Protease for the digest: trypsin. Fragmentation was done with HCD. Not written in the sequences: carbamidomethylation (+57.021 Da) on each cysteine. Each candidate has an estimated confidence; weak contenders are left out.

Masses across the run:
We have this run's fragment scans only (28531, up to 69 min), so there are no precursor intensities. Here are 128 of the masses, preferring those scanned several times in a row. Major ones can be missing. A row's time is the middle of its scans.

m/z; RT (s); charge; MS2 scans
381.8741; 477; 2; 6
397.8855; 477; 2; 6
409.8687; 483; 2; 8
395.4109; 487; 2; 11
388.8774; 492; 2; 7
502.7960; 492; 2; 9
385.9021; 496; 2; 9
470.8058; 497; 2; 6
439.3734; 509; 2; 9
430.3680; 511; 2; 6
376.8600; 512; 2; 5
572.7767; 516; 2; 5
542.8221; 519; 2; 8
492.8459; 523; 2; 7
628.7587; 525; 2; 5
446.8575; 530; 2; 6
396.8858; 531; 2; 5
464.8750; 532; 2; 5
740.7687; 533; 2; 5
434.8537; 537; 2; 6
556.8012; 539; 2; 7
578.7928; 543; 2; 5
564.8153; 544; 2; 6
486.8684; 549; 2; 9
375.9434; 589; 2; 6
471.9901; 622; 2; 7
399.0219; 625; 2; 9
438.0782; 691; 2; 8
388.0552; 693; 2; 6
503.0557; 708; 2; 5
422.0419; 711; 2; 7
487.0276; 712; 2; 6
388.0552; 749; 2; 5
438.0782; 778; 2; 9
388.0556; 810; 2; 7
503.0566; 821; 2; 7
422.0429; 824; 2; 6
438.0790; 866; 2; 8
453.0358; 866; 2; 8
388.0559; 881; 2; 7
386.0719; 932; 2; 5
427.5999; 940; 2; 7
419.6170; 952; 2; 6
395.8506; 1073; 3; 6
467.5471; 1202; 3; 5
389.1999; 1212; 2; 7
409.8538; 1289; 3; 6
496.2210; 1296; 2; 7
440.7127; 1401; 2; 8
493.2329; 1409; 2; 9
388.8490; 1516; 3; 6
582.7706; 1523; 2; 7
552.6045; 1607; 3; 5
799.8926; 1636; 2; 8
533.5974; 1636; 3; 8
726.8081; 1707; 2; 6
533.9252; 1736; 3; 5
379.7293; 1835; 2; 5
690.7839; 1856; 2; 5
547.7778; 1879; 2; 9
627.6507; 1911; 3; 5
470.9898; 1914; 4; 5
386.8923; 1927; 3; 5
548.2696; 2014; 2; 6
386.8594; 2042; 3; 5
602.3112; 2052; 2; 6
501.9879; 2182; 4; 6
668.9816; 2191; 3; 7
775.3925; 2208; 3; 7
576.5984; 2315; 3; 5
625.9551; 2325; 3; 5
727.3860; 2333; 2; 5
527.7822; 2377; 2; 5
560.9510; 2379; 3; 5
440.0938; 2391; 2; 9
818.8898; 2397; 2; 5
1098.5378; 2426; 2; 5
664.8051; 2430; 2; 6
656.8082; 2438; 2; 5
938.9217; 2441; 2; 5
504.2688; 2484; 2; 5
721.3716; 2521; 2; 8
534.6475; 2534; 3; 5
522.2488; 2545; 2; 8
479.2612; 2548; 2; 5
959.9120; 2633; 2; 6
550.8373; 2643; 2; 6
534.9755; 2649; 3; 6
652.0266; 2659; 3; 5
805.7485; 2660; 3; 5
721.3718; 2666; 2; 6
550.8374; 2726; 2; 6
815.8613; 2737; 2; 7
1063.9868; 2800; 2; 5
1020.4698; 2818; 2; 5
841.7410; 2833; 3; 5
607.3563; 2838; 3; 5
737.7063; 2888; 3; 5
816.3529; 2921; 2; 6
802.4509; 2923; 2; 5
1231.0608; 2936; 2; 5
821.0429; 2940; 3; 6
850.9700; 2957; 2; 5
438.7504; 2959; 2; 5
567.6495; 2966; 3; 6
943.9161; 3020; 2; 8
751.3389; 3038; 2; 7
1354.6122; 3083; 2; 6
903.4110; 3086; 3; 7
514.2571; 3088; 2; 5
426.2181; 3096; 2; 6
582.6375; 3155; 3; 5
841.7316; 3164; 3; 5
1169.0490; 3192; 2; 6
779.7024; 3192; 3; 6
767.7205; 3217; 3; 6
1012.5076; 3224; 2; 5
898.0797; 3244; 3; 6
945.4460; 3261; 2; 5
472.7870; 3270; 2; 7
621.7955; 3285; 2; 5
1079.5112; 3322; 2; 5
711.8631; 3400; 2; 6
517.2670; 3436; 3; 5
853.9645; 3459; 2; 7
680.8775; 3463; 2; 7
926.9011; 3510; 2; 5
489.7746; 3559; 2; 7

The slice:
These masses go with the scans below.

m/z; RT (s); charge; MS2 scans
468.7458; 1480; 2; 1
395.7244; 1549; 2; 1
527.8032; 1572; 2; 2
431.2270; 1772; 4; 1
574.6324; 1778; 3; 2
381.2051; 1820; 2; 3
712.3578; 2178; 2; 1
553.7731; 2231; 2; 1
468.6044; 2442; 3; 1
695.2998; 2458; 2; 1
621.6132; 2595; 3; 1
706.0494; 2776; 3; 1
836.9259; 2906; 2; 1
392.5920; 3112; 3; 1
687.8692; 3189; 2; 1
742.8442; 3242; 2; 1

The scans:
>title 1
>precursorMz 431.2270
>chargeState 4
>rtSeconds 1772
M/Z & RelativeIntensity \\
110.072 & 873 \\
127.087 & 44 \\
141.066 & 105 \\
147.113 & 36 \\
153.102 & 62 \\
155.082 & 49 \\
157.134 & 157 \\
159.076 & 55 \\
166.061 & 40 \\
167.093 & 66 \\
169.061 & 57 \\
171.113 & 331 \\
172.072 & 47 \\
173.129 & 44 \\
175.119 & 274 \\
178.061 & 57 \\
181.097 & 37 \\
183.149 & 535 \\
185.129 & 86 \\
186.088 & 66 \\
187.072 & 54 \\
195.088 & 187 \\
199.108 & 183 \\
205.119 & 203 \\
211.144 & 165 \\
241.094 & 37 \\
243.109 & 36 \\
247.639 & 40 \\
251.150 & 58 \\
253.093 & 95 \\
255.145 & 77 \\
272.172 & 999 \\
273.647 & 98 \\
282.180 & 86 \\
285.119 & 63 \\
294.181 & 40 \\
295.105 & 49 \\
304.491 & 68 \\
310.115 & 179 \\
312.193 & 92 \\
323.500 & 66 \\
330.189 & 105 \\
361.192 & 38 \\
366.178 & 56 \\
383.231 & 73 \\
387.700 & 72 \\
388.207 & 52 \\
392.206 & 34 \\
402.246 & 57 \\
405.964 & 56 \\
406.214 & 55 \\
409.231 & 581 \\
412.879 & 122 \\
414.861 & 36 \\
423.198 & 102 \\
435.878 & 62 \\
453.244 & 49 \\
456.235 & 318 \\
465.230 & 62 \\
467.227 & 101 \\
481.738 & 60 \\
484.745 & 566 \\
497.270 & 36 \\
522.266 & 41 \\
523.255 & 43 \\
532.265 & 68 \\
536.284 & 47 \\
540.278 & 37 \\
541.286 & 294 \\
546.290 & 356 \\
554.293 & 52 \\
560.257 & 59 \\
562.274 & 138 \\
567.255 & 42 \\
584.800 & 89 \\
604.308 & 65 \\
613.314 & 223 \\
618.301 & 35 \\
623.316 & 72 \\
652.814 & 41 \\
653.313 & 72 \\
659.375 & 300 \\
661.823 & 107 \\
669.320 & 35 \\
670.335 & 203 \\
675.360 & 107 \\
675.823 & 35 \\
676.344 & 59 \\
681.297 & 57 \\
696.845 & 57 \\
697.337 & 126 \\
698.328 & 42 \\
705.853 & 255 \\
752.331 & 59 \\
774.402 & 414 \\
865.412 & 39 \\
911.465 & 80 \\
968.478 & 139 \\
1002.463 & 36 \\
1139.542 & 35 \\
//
Matched peaks:
y(1) +R: 175.119
y(2) +P: 272.172
y(3) +H: 409.231
y(3) 2+: 205.119
y(4) +H: 546.290
y(4) 2+: 273.647
y(5) +I: 659.375
y(5) 2+: 330.189
y(6) +D: 774.402
y(6) 2+: 387.700
y(7) +H: 911.465
y(7) 2+: 456.235
y(7) 3+: 304.491
y(8) +G: 968.478
y(8) 2+: 484.745
y(8) 3+: 323.500
y(9) 2+ +L: 541.286
y(9) 3+: 361.192
y(10) 2+ +S: 584.800
y(11) 2+ +G: 613.314
y(12) 2+ +N: 670.335
y(13) 2+ +A: 705.853
y(15) 4+ +PI: 405.964
b(2) +TP: 199.108
b(3) +I: 312.193
b(4) +A: 383.231
b(5) +N: 497.270
b(6) +G: 554.293
b(11) 2+: 532.265
y(2)-NH3: 255.145
y(3)-NH3: 392.206
y(11)-H2O 2+: 604.308
y(12)-NH3 2+: 661.823
y(13)-H2O 2+: 696.845
y(13)-NH3 2+: 697.337
b(2)-H2O: 181.097
b(3)-H2O: 294.181
b(6)-H2O: 536.284
b(7)-H2O: 623.316
b(11)-H2O 2+: 523.255
a(2): 171.113
int(IA-CO): 157.134
int(GH-CO): 167.093
int(NG): 172.072
int(PI-CO): 183.149
int(IA): 185.129
int(AN): 186.088
int(GH): 195.088
int(PI): 211.144
int(ANG): 243.109
int(IH): 251.150
int(HD): 253.093
int(PIA): 282.180
int(GHD): 310.115
int(HDI): 366.178
int(IHH): 388.207
int(LGHD): 423.198
int(PIANG): 453.244
int(PIANGS): 540.278
immonium H: 110.072
y(15) 4+ 13C: 406.214
Peptide: TPIANGSLGHDIHHPR (98%)

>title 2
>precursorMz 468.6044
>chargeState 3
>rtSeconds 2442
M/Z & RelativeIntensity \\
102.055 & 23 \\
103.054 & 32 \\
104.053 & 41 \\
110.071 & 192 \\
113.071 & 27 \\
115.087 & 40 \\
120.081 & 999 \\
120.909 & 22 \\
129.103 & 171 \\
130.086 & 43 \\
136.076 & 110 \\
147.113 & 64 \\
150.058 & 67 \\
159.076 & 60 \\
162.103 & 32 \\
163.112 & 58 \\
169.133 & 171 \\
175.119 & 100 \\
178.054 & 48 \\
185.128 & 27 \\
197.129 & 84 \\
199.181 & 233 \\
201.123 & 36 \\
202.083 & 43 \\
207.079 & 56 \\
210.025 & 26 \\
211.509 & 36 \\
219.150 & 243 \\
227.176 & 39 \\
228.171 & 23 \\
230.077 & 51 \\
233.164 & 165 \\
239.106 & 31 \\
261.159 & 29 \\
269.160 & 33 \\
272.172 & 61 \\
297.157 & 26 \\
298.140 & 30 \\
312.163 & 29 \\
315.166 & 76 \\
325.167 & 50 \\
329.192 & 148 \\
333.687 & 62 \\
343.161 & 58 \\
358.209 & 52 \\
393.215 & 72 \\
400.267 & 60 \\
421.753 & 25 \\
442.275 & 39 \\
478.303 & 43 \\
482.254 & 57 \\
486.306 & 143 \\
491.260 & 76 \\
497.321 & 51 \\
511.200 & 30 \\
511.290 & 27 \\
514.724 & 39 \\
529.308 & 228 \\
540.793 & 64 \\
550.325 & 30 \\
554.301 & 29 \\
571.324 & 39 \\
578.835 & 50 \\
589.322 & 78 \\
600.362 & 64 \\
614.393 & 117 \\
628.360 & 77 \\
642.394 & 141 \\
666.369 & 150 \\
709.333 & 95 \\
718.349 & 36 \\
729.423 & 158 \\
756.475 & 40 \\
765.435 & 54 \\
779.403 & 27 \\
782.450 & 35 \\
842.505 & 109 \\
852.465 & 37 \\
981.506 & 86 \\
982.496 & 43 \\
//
Matched peaks:
y(1) +R: 175.119
y(3) +PG: 329.192
y(4) +I: 442.275
y(5) +S: 529.308
y(6) +H: 666.369
y(6) 2+: 333.687
y(7) +V: 765.435
y(8) +S: 852.465
y(9) +E: 981.506
y(9) 2+: 491.260
y(10) 2+ +V: 540.793
y(11) 2+ +P: 589.322
y(11) 3+: 393.215
b(2) +LL: 227.176
y(3)-NH3: 312.163
y(9)-H2O 2+: 482.254
a(2): 199.181
immonium E: 102.055
immonium H: 110.071
Peptide: LLPVESVHSIPGR (99%)

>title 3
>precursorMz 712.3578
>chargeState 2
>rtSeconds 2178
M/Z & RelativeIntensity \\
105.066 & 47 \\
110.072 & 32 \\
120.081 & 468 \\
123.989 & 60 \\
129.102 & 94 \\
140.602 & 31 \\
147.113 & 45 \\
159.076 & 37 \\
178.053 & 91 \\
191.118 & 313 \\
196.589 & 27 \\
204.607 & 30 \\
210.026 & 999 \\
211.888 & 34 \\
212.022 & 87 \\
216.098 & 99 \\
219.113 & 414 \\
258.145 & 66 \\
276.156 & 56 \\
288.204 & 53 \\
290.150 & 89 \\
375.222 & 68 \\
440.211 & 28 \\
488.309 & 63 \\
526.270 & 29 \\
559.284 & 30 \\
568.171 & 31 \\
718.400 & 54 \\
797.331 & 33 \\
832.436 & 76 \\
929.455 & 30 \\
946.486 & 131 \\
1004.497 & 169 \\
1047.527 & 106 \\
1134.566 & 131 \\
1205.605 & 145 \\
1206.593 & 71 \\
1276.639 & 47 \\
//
Matched peaks:
y(1) +K: 147.113
y(2) +E: 276.156
y(3) +V: 375.222
y(4) +L: 488.309
y(6) +TE: 718.400
y(7) +N: 832.436
y(8) +N: 946.486
y(9) +T: 1047.527
y(10) +S: 1134.566
y(11) +A: 1205.605
y(12) +A: 1276.639
b(2) +FA: 219.113
b(3) +A: 290.150
y(1)-H2O: 129.102
y(2)-H2O: 258.145
y(8)-NH3: 929.455
a(2): 191.118
int(AS): 159.076
int(TN): 216.098
immonium F: 120.081
Peptide: FAASTNNTELVEK (99%)

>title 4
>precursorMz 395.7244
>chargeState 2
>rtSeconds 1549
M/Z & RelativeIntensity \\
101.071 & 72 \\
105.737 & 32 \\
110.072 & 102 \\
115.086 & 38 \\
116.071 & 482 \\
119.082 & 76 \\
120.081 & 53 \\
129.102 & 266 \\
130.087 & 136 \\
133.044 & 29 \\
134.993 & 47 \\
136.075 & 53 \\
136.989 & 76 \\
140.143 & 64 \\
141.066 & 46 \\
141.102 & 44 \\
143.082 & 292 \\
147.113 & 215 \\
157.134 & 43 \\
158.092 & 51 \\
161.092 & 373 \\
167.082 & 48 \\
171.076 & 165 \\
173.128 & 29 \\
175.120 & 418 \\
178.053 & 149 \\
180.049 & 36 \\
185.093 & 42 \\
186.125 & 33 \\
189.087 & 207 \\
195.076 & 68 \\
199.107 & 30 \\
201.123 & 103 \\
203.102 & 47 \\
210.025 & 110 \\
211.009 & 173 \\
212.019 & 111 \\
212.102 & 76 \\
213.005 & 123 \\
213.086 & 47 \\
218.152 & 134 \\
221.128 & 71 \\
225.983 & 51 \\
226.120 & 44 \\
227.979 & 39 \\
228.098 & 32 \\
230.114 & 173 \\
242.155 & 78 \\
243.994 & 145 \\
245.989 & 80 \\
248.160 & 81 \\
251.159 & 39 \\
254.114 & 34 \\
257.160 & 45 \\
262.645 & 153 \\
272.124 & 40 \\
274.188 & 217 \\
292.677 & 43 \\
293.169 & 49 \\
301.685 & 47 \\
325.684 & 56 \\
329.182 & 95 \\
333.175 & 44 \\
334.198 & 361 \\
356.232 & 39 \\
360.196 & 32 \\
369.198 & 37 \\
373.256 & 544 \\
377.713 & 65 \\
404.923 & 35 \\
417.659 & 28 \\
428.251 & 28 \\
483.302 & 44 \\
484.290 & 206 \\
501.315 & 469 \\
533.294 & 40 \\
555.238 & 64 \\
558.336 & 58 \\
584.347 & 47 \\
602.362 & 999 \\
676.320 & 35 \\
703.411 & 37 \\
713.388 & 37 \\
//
Matched peaks:
y(1) +R: 175.120
y(2) +V: 274.188
y(3) +V: 373.256
y(4) +Q: 501.315
y(4) 2+: 251.159
y(5) +T: 602.362
y(5) 2+: 301.685
y(6) +T: 703.411
b(2) +ST: 189.087
y(1)-NH3: 158.092
y(2)-NH3: 257.160
y(3)-NH3: 356.232
y(4)-H2O: 483.302
y(4)-NH3: 484.290
y(5)-H2O: 584.347
y(5)-H2O 2+: 292.677
y(5)-NH3 2+: 293.169
b(2)-H2O: 171.076
b(3)-H2O: 272.124
a(2): 161.092
int(TT-H2O): 185.093
int(TT): 203.102
int(TQ-H2O): 212.102
int(TQ): 230.114
int(TQV): 329.182
int(TQVV): 428.251
immonium Q: 101.071
Peptide: STTQVVR (95%)

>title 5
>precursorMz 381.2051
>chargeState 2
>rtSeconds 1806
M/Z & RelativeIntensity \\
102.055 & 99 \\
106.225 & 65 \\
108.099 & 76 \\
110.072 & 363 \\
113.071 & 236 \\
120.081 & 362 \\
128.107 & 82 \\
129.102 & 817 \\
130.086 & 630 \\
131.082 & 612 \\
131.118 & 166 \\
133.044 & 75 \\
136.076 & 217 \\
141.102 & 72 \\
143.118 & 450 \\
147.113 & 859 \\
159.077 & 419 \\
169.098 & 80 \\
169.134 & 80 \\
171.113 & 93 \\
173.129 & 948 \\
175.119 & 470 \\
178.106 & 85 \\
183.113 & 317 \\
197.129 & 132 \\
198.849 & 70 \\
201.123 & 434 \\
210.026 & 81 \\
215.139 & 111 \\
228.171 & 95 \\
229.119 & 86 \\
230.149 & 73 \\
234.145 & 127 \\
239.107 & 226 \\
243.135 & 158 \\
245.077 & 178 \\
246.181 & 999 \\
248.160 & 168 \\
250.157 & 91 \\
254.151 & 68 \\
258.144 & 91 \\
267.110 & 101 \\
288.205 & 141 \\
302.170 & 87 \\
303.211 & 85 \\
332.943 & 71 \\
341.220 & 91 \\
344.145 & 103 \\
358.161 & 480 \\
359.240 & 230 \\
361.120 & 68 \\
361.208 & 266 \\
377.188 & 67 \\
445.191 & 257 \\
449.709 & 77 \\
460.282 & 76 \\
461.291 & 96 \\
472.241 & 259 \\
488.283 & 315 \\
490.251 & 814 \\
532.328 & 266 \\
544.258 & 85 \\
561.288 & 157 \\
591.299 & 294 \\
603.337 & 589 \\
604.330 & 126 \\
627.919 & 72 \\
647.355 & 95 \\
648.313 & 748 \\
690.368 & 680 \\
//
Matched peaks:
y(1) +K: 147.113
y(2) +V: 246.181
y(3) +D: 361.208
y(4) +E: 490.251
y(5) +I: 603.337
y(5) 2+: 302.170
y(6) +S: 690.368
b(2) +AS: 159.077
y(1)-H2O: 129.102
y(1)-NH3: 130.086
y(2)-H2O: 228.171
y(4)-H2O: 472.241
b(3)-H2O: 254.151
a(2): 131.082
int(EDV): 344.145
int(IED): 358.161
int(SIED): 445.191
immonium E: 102.055
Peptide: ASIEDVK (95%)

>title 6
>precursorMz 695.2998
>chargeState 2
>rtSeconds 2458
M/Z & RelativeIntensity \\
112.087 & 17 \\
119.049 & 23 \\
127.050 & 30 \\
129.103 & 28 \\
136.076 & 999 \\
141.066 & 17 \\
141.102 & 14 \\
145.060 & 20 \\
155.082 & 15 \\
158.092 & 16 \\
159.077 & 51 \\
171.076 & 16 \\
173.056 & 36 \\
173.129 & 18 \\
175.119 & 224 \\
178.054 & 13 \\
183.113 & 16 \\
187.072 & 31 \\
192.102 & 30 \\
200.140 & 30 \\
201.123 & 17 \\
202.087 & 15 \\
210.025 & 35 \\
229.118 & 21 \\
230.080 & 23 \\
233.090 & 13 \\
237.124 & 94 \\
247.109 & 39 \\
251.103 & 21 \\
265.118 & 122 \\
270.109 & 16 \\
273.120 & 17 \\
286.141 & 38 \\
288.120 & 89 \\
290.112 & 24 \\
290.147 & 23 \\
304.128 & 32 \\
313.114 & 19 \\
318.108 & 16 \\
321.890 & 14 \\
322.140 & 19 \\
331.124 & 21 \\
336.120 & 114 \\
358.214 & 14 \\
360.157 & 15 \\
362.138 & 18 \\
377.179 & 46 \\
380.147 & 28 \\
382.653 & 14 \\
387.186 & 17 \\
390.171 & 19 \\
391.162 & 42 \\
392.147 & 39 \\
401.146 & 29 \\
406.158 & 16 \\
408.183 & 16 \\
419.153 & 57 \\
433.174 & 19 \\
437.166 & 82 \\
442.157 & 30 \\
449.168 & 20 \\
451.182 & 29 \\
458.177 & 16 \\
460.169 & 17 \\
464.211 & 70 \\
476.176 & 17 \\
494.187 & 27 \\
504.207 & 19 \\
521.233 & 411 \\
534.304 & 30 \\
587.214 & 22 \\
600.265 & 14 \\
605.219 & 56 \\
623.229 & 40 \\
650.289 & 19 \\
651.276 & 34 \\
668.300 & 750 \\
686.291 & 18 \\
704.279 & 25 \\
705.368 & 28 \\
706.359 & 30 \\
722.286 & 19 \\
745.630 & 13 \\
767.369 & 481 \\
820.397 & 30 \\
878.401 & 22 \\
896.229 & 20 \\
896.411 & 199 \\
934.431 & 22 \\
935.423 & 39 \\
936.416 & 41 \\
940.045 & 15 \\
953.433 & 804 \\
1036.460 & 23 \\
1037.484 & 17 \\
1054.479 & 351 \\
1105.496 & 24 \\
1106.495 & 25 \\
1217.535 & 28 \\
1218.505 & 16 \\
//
Matched peaks:
y(1) +R: 175.119
y(2) +D: 290.147
y(3) +S: 377.179
y(4) +S: 464.211
y(5) +G: 521.233
y(6) +F: 668.300
y(7) +V: 767.369
y(8) +E: 896.411
y(9) +G: 953.433
y(10) +T: 1054.479
y(11) +Y: 1217.535
b(2) +GD: 173.056
b(3) +Y: 336.120
b(4) +T: 437.166
b(5) +G: 494.187
b(6) +E: 623.229
y(1)-NH3: 158.092
y(2)-NH3: 273.120
y(3)-NH3: 360.157
y(5)-NH3: 504.207
y(6)-H2O: 650.289
y(6)-NH3: 651.276
y(8)-H2O: 878.401
y(9)-H2O: 935.423
y(9)-NH3: 936.416
y(10)-H2O: 1036.460
y(11)-H2O 2+: 600.265
b(3)-H2O: 318.108
b(4)-H2O: 419.153
b(5)-H2O: 476.176
b(6)-H2O: 605.219
a(2): 145.060
precursor-H2O 2+: 686.291
int(TG-H2O): 141.066
int(TG): 159.077
int(GE): 187.072
int(EV-CO): 201.123
int(EV): 229.118
int(YT-CO): 237.124
int(YT-H2O): 247.109
int(YT): 265.118
int(TGE-H2O): 270.109
int(GEV): 286.141
int(TGE): 288.120
int(YTG-H2O): 304.128
int(YTG): 322.140
int(DYT-H2O): 362.138
int(DYT): 380.147
int(TGEV): 387.186
int(YTGE): 451.182
immonium R-NH3: 112.087
immonium Y: 136.076
Peptide: GDYTGEVFGSSDR (99%)

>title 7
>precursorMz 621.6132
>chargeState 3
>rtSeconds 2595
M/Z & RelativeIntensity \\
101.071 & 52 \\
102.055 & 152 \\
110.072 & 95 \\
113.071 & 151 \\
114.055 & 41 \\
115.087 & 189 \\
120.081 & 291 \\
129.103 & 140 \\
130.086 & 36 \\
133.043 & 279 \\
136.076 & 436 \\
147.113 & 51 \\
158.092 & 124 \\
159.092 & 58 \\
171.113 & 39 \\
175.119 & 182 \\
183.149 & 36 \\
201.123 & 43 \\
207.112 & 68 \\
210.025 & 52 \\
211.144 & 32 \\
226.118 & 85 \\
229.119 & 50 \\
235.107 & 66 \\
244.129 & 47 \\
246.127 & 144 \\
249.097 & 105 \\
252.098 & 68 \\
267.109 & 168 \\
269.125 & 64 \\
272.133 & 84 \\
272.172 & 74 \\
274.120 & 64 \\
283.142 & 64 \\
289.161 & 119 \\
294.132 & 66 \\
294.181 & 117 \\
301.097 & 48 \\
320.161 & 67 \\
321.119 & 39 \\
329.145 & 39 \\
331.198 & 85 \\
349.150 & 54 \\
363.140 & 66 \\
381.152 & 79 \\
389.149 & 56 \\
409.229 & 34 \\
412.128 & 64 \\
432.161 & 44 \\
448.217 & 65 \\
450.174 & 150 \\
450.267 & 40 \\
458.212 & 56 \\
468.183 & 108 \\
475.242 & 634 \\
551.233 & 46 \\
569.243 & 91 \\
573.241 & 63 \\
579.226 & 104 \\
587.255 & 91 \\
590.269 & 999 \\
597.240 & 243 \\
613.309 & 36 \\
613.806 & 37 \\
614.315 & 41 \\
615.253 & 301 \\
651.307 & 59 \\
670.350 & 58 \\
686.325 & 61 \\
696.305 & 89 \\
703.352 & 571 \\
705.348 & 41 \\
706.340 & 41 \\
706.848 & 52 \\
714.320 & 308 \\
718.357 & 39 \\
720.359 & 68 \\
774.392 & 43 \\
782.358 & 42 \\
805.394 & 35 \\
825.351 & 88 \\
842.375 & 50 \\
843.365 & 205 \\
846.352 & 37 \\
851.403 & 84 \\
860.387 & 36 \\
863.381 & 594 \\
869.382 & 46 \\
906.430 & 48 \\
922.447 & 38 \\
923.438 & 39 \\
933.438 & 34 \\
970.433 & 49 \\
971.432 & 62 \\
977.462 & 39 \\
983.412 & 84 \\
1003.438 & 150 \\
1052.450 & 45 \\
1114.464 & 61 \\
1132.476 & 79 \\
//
Matched peaks:
y(1) +R: 175.119
y(2) +N: 289.161
y(3) +W: 475.242
y(4) +D: 590.269
y(5) +I: 703.352
y(6) +C: 863.381
b(2) +EH: 267.109
b(3) +N: 381.152
b(4) +S: 468.183
b(5) +F: 615.253
b(6) +V: 714.320
b(7) +E: 843.365
y(1)-NH3: 158.092
y(2)-NH3: 272.133
y(3)-NH3: 458.212
y(4)-NH3: 573.241
y(5)-NH3: 686.325
y(6)-NH3: 846.352
b(2)-H2O: 249.097
b(3)-H2O: 363.140
b(4)-H2O: 450.174
b(5)-H2O: 597.240
b(6)-H2O: 696.305
b(6)-NH3 2+: 349.150
b(7)-H2O: 825.351
a(1): 102.055
a(5): 587.255
int(VE-CO): 201.123
int(SF-CO): 207.112
int(VE): 229.119
int(SF): 235.107
int(CI-CO): 246.127
int(CI): 274.120
int(CID): 389.149
int(NSFV): 448.217
immonium H: 110.072
immonium F: 120.081
immonium C(cam): 133.043
immonium W: 159.092
Peptide: EHNSFVERCIDWNR selected as M+1 (90%)

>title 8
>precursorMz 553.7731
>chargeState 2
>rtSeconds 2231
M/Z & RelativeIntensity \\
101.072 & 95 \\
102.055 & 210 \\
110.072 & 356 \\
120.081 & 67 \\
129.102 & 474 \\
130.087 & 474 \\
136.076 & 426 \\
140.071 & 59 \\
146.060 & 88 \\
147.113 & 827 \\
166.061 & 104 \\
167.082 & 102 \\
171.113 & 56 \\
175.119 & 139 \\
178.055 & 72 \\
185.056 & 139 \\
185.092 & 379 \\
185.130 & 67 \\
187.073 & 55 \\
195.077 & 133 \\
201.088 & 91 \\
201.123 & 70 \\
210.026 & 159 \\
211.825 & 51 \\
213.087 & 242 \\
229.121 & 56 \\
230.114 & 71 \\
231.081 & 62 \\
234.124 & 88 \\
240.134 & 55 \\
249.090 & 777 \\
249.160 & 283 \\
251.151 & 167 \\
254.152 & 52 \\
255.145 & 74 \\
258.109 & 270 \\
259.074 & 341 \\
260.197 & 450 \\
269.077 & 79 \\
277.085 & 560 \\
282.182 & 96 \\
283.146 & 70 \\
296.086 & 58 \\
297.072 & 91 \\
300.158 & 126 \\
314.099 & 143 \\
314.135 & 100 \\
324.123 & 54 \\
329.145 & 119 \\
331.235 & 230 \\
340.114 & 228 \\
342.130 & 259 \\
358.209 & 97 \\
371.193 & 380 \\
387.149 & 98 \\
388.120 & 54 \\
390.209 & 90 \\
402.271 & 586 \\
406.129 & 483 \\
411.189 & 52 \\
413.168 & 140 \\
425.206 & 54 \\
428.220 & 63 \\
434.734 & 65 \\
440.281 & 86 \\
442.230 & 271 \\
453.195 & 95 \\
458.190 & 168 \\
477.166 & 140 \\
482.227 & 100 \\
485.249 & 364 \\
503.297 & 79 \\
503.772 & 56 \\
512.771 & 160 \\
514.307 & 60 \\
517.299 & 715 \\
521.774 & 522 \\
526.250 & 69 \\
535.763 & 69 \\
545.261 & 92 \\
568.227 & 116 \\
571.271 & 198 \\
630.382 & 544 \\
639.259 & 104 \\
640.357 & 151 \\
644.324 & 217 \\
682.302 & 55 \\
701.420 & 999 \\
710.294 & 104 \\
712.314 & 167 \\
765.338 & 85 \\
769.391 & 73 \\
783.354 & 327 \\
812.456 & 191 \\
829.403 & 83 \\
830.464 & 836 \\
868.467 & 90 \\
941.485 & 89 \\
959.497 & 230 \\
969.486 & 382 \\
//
Matched peaks:
y(1) +K: 147.113
y(2) +I: 260.197
y(3) +A: 331.235
y(4) +A: 402.271
y(5) +D: 517.299
y(6) +I: 630.382
y(7) +A: 701.420
y(8) +E: 830.464
y(9) +E: 959.497
b(2) +M(+15.99)E: 277.085
b(3) +E: 406.129
b(4) +A: 477.166
y(1)-H2O: 129.102
y(1)-NH3: 130.087
y(8)-H2O: 812.456
y(9)-H2O: 941.485
b(2)-CH4SO: 213.087
b(2)-H2O: 259.074
b(3)-CH4SO: 342.130
b(3)-H2O: 388.120
b(4)-CH4SO: 413.168
b(5)-CH4SO: 526.250
b(7)-CH4SO: 712.314
b(8)-CH4SO: 783.354
a(2): 249.090
precursor-CH4SO 2+: 521.774
precursor-NH3 2+: 545.261
int(AI): 185.130
int(DA): 187.073
int(EA): 201.088
int(DAA): 258.109
int(AID): 300.158
int(AIDA): 371.193
immonium E: 102.055
Peptide: M(+15.99)EEAIDAAIK (50%) / M(+15.99)EEALDAAIK (50%)
Mass alone cannot separate the I and L versions.

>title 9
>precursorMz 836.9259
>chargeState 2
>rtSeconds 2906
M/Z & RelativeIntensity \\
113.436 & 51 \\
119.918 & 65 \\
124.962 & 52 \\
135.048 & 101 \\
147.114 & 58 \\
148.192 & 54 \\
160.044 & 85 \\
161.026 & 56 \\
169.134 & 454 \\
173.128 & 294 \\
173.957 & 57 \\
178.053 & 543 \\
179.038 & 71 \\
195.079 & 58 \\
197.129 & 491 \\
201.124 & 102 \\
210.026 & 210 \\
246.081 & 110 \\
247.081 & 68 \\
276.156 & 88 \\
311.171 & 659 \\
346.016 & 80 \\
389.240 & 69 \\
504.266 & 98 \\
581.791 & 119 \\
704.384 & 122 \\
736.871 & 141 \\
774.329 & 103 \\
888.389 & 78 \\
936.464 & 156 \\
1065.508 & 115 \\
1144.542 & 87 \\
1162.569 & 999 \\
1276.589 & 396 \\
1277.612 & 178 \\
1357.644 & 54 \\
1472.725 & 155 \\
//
Matched peaks:
y(1) +K: 147.114
y(2) +E: 276.156
y(3) +I: 389.240
y(4) +D: 504.266
y(6) +TV: 704.384
y(8) +TM: 936.464
y(9) +E: 1065.508
y(10) +P: 1162.569
y(10) 2+: 581.791
y(13) +PVN: 1472.725
y(13) 2+: 736.871
b(2) +TV: 201.124
a(2): 173.128
int(VP-CO): 169.134
int(VP): 197.129
int(PVN): 311.171
Peptide: TVPVNPETMTVDIEK (99%)

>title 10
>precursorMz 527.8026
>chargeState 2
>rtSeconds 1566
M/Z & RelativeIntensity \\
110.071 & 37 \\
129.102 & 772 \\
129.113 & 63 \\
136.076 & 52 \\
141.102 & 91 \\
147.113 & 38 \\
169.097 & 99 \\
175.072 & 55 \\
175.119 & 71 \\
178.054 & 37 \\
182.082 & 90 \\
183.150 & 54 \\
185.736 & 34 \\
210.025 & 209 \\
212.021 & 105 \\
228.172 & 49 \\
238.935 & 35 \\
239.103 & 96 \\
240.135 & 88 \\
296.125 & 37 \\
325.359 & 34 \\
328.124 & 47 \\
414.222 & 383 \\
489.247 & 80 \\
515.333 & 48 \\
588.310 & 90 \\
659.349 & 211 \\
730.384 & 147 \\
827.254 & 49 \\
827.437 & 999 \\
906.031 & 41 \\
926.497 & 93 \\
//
Matched peaks:
y(1) +R: 175.119
y(4) +QGE: 489.247
y(5) +V: 588.310
y(6) +A: 659.349
y(7) +A: 730.384
y(8) +P: 827.437
y(8) 2+: 414.222
y(9) +V: 926.497
b(2) +KV: 228.172
int(PA-CO): 141.102
int(PA): 169.097
int(PAA): 240.135
immonium R: 129.113
Peptide: KVPAAVQGER (99%)

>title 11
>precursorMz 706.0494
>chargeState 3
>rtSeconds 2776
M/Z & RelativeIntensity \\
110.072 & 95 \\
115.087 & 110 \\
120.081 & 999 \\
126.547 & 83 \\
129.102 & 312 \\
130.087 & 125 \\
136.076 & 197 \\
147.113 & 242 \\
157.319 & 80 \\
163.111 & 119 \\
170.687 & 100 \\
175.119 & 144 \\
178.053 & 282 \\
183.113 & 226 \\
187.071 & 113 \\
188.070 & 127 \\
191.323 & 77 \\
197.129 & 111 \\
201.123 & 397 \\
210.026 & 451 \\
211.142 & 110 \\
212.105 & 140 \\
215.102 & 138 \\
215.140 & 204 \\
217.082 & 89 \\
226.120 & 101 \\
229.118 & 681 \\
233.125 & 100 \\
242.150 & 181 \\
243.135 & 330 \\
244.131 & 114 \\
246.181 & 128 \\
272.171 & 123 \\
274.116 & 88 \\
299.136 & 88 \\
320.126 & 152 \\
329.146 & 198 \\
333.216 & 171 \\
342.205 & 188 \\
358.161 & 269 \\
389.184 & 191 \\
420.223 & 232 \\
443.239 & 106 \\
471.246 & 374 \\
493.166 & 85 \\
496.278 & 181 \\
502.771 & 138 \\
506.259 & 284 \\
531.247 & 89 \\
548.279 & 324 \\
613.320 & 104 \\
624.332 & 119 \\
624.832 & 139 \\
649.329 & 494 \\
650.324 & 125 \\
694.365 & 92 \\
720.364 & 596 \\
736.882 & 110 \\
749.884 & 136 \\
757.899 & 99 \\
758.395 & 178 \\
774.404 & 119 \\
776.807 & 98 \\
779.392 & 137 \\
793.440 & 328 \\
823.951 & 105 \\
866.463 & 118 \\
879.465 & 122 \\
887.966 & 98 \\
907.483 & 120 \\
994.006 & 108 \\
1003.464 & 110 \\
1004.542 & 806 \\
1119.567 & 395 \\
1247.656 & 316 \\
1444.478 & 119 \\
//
Matched peaks:
y(1) +K: 147.113
y(2) +V: 246.181
y(3) +S: 333.216
y(4) +Y: 496.278
y(7) +SPL: 793.440
y(8) +N: 907.483
y(9) +P: 1004.542
y(9) 2+: 502.771
y(10) +D: 1119.567
y(11) +K: 1247.656
y(11) 2+: 624.332
y(15) 2+: 887.966
b(2) +LD: 229.118
b(3) +I: 342.205
b(4) +E: 471.246
y(1)-H2O: 129.102
y(1)-NH3: 130.087
y(13)-H2O 2+: 757.899
y(13)-NH3 2+: 758.395
y(15)-NH3 2+: 879.465
b(9)-NH3 2+: 548.279
a(2): 201.123
int(PNS): 299.136
int(DIE): 358.161
immonium Y: 136.076
y(11) 2+ 13C: 624.832
Peptide: LDIEIQ(+0.98)RKDPNSPLYSVK (80%) / LDIEIQRKDPNSPLYSVK selected as M+1 (10%)
The 1 Da shift has two readings: isotope or deamidation.

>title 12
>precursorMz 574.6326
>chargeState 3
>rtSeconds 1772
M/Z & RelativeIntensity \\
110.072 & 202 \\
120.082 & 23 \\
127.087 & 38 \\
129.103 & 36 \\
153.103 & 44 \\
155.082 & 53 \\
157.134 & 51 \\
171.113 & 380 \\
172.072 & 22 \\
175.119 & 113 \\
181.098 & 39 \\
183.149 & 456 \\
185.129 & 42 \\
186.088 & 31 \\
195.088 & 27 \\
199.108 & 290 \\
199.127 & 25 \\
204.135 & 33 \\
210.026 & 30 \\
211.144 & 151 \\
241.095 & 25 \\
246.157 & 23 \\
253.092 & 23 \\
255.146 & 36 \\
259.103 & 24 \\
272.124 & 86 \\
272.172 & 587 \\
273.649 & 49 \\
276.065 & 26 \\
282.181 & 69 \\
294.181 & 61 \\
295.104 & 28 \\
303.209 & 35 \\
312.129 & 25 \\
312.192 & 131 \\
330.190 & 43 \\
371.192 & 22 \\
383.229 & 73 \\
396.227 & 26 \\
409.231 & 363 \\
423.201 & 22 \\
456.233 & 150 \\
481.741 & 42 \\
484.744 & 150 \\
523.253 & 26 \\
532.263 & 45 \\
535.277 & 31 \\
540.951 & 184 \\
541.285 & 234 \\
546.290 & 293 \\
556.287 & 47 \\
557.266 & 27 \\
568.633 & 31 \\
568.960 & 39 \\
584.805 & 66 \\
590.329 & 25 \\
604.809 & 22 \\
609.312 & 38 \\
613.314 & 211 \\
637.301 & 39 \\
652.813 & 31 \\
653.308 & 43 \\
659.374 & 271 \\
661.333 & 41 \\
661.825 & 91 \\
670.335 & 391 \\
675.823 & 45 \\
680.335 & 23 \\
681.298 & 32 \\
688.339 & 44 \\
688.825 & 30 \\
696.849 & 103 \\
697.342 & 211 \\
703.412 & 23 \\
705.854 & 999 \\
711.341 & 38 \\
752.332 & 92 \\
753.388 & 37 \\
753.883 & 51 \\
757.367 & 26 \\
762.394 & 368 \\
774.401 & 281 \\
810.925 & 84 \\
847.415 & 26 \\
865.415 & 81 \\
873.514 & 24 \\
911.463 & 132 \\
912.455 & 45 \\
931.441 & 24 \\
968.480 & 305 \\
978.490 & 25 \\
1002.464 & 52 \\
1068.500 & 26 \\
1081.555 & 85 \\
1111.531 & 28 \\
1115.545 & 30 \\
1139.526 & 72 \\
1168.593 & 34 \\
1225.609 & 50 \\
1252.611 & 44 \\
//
The same neutral mass as scan 1, in a different charge state and at about the same time. Recurring here: scan 1's y(7) 2+, y(8), y(8) 2+, y(9) 2+, y(10) 2+, y(11) 2+, y(12) 2+ and y(13) 2+.
Matched peaks:
y(1) +R: 175.119
y(2) +P: 272.172
y(3) +H: 409.231
y(4) +H: 546.290
y(4) 2+: 273.649
y(5) +I: 659.374
y(5) 2+: 330.190
y(6) +D: 774.401
y(7) +H: 911.463
y(7) 2+: 456.233
y(8) +G: 968.480
y(8) 2+: 484.744
y(9) 2+ +L: 541.285
y(10) +S: 1168.593
y(10) 2+: 584.805
y(11) +G: 1225.609
y(11) 2+: 613.314
y(12) 2+ +N: 670.335
y(13) 2+ +A: 705.854
y(14) 2+ +I: 762.394
y(15) 2+ +P: 810.925
y(15) 3+: 540.951
b(2) +TP: 199.108
b(3) +I: 312.192
b(4) +A: 383.229
b(11) 2+: 532.263
y(2)-NH3: 255.146
y(6)-NH3: 757.367
y(12)-H2O 2+: 661.333
y(12)-NH3 2+: 661.825
y(13)-H2O 2+: 696.849
y(13)-NH3 2+: 697.342
y(14)-H2O 2+: 753.388
y(14)-NH3 2+: 753.883
b(2)-H2O: 181.098
b(3)-H2O: 294.181
b(11)-H2O 2+: 523.253
a(2): 171.113
precursor-H2O 3+: 568.633
precursor-NH3 3+: 568.960
int(IA-CO): 157.134
int(NG): 172.072
int(PI-CO): 183.149
int(IA): 185.129
int(AN): 186.088
int(GH): 195.088
int(PI): 211.144
int(NGS-H2O): 241.095
int(HD): 253.092
int(NGS): 259.103
int(PIA): 282.181
int(PIAN): 396.227
int(LGHD): 423.201
immonium H: 110.072
Peptide: TPIANGSLGHDIHHPR (99%)

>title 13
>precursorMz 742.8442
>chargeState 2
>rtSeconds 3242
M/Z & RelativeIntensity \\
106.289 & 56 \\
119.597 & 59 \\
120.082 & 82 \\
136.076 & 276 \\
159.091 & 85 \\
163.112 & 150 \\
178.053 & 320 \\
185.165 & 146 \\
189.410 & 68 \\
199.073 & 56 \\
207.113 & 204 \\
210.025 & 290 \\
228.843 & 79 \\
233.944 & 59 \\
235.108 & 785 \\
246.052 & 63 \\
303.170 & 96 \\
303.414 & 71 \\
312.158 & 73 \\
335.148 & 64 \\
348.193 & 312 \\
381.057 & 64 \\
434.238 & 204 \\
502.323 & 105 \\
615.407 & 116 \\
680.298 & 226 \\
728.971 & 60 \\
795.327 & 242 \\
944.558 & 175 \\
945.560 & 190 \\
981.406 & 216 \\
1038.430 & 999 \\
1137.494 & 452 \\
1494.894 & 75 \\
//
Matched peaks:
y(4): 434.238
y(6) +MD: 680.298
y(7) +D: 795.327
y(8) +W: 981.406
y(9) +G: 1038.430
y(10) +V: 1137.494
b(2) +YA: 235.108
b(3) +L: 348.193
a(2): 207.113
immonium Y: 136.076
immonium W: 159.091
Peptide: YALVGWDMDTTGR (99%)

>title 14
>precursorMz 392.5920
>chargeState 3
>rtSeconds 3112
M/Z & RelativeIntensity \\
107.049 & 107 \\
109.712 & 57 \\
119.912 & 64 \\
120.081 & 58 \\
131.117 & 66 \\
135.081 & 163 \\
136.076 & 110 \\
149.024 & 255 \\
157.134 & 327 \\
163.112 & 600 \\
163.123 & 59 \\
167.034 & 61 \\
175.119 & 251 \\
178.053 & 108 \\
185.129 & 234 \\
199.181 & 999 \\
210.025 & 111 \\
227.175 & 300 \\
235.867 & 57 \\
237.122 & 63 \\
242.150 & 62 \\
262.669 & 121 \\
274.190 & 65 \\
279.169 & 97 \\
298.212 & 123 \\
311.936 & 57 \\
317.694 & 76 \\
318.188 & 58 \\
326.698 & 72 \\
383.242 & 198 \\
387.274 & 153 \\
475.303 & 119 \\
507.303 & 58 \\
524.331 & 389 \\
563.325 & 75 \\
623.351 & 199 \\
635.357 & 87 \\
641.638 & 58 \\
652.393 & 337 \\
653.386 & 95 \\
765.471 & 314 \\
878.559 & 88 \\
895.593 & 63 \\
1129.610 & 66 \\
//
Matched peaks:
y(1) +R: 175.119
y(2) +V: 274.190
y(3) +L: 387.274
y(4) +H: 524.331
y(4) 2+: 262.669
y(5) +Q: 652.393
y(5) 2+: 326.698
y(6) +L: 765.471
y(6) 2+: 383.242
y(7) +L: 878.559
y(8) 2+ +A: 475.303
b(2) +LL: 227.175
b(3) +A: 298.212
y(4)-NH3: 507.303
y(5)-NH3: 635.357
y(5)-NH3 2+: 318.188
a(2): 199.181
int(LA-CO): 157.134
int(LA): 185.129
int(LQ): 242.150
Peptide: LLALLQHLVR (99%)

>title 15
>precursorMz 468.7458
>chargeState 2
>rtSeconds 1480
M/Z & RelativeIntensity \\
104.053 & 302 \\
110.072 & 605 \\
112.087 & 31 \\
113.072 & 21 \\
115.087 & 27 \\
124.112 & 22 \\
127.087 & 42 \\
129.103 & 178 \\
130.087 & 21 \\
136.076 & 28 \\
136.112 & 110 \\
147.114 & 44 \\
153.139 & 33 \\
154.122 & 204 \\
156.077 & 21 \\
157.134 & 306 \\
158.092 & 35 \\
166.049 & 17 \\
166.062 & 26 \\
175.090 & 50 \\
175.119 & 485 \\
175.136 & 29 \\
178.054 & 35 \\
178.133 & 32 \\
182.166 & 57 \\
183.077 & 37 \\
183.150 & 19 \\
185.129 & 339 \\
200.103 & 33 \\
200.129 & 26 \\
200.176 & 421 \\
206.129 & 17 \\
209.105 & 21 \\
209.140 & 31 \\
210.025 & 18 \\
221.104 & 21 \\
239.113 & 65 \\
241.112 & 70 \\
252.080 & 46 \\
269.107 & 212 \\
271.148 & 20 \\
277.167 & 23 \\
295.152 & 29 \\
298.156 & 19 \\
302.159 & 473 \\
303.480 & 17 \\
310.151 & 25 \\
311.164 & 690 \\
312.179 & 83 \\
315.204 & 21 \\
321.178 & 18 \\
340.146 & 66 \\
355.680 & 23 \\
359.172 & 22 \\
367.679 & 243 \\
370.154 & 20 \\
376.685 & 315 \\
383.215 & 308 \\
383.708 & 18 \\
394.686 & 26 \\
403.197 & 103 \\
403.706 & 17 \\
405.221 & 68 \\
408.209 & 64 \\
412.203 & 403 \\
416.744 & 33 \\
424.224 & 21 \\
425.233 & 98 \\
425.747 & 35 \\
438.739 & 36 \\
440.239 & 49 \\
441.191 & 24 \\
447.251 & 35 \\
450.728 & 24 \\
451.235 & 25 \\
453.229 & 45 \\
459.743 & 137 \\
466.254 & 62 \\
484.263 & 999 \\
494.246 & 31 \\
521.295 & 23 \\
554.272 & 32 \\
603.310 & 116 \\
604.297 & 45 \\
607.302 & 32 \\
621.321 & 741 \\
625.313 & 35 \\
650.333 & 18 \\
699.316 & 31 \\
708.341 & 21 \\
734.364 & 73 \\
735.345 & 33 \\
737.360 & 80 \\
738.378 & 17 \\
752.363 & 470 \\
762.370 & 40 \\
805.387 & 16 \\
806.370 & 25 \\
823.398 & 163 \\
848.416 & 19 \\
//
Matched peaks:
y(1) +R: 175.119
y(2) +H: 312.179
y(3) +A: 383.215
y(4) +T: 484.263
y(5) +H: 621.321
y(5) 2+: 311.164
y(6) +M: 752.363
y(6) 2+: 376.685
y(7) +A: 823.398
y(7) 2+: 412.203
b(2) +LA: 185.129
b(4) +MH: 453.229
b(5) +T: 554.272
b(6) +A: 625.313
b(7) +H: 762.370
y(1)-NH3: 158.092
y(2)-NH3: 295.152
y(4)-H2O: 466.254
y(5)-H2O: 603.310
y(5)-NH3: 604.297
y(5)-H2O 2+: 302.159
y(6)-H2O 2+: 367.679
y(7)-H2O: 805.387
y(7)-NH3: 806.370
y(7)-H2O 2+: 403.197
b(3)-H2O: 298.156
b(6)-H2O: 607.302
a(2): 157.134
a(4): 425.233
precursor-H2O 2+: 459.743
int(AH): 209.105
int(HT-H2O): 221.104
int(HT): 239.113
int(MH-CO): 241.112
int(MH): 269.107
int(HTA): 310.151
int(AMH): 340.146
int(MHT): 370.154
int(AMHT): 441.191
immonium M: 104.053
immonium H: 110.072
immonium R-NH3: 112.087
Peptide: LAMHTAHR (99%)
Apparently also in the isolation window: AQSEISSSK [z=2] - y(1) 147.114, b(2) 200.103, y(3) 321.178, y(4) 408.209, y(5) 521.295, y(6) 650.333

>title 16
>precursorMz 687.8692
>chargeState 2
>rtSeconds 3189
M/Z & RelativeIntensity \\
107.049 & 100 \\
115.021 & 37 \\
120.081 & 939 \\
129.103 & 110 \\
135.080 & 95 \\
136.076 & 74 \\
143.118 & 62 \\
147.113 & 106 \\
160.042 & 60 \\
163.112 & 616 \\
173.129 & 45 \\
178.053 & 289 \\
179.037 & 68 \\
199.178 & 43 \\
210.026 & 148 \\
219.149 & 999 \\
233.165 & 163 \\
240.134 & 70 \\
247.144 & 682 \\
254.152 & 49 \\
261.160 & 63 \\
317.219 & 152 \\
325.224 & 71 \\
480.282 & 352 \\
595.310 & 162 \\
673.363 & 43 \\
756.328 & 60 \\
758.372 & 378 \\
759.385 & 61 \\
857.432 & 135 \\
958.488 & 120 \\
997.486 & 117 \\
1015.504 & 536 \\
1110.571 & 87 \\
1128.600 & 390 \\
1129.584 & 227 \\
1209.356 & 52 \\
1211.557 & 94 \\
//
Matched peaks:
y(1) +K: 147.113
y(3) +GI: 317.219
y(4) +Y: 480.282
y(5) +D: 595.310
y(6) +Y: 758.372
y(7) +V: 857.432
y(8) +T: 958.488
y(9) +G: 1015.504
y(10) +L: 1128.600
b(2) +VF: 247.144
y(1)-H2O: 129.103
a(2): 219.149
int(FL-CO): 233.165
int(FL): 261.160
immonium F: 120.081
immonium Y: 136.076
Peptide: VFLGTVYDYGIK (99%)

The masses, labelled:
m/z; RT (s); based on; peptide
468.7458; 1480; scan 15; LAMHTAHR
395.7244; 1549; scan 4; STTQVVR
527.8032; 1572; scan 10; KVPAAVQGER
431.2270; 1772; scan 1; TPIANGSLGHDIHHPR
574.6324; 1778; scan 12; TPIANGSLGHDIHHPR
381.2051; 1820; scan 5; ASIEDVK
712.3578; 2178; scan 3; FAASTNNTELVEK
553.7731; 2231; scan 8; M(+15.99)EEAIDAAIK (I or L uncertain)
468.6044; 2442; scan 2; LLPVESVHSIPGR
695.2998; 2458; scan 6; GDYTGEVFGSSDR
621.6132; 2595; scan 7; EHNSFVERCIDWNR selected as M+1
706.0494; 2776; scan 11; LDIEIQ(+0.98)RKDPNSPLYSVK (uncertain)
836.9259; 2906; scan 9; TVPVNPETMTVDIEK
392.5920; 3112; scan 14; LLALLQHLVR
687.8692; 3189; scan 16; VFLGTVYDYGIK
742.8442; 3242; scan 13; YALVGWDMDTTGR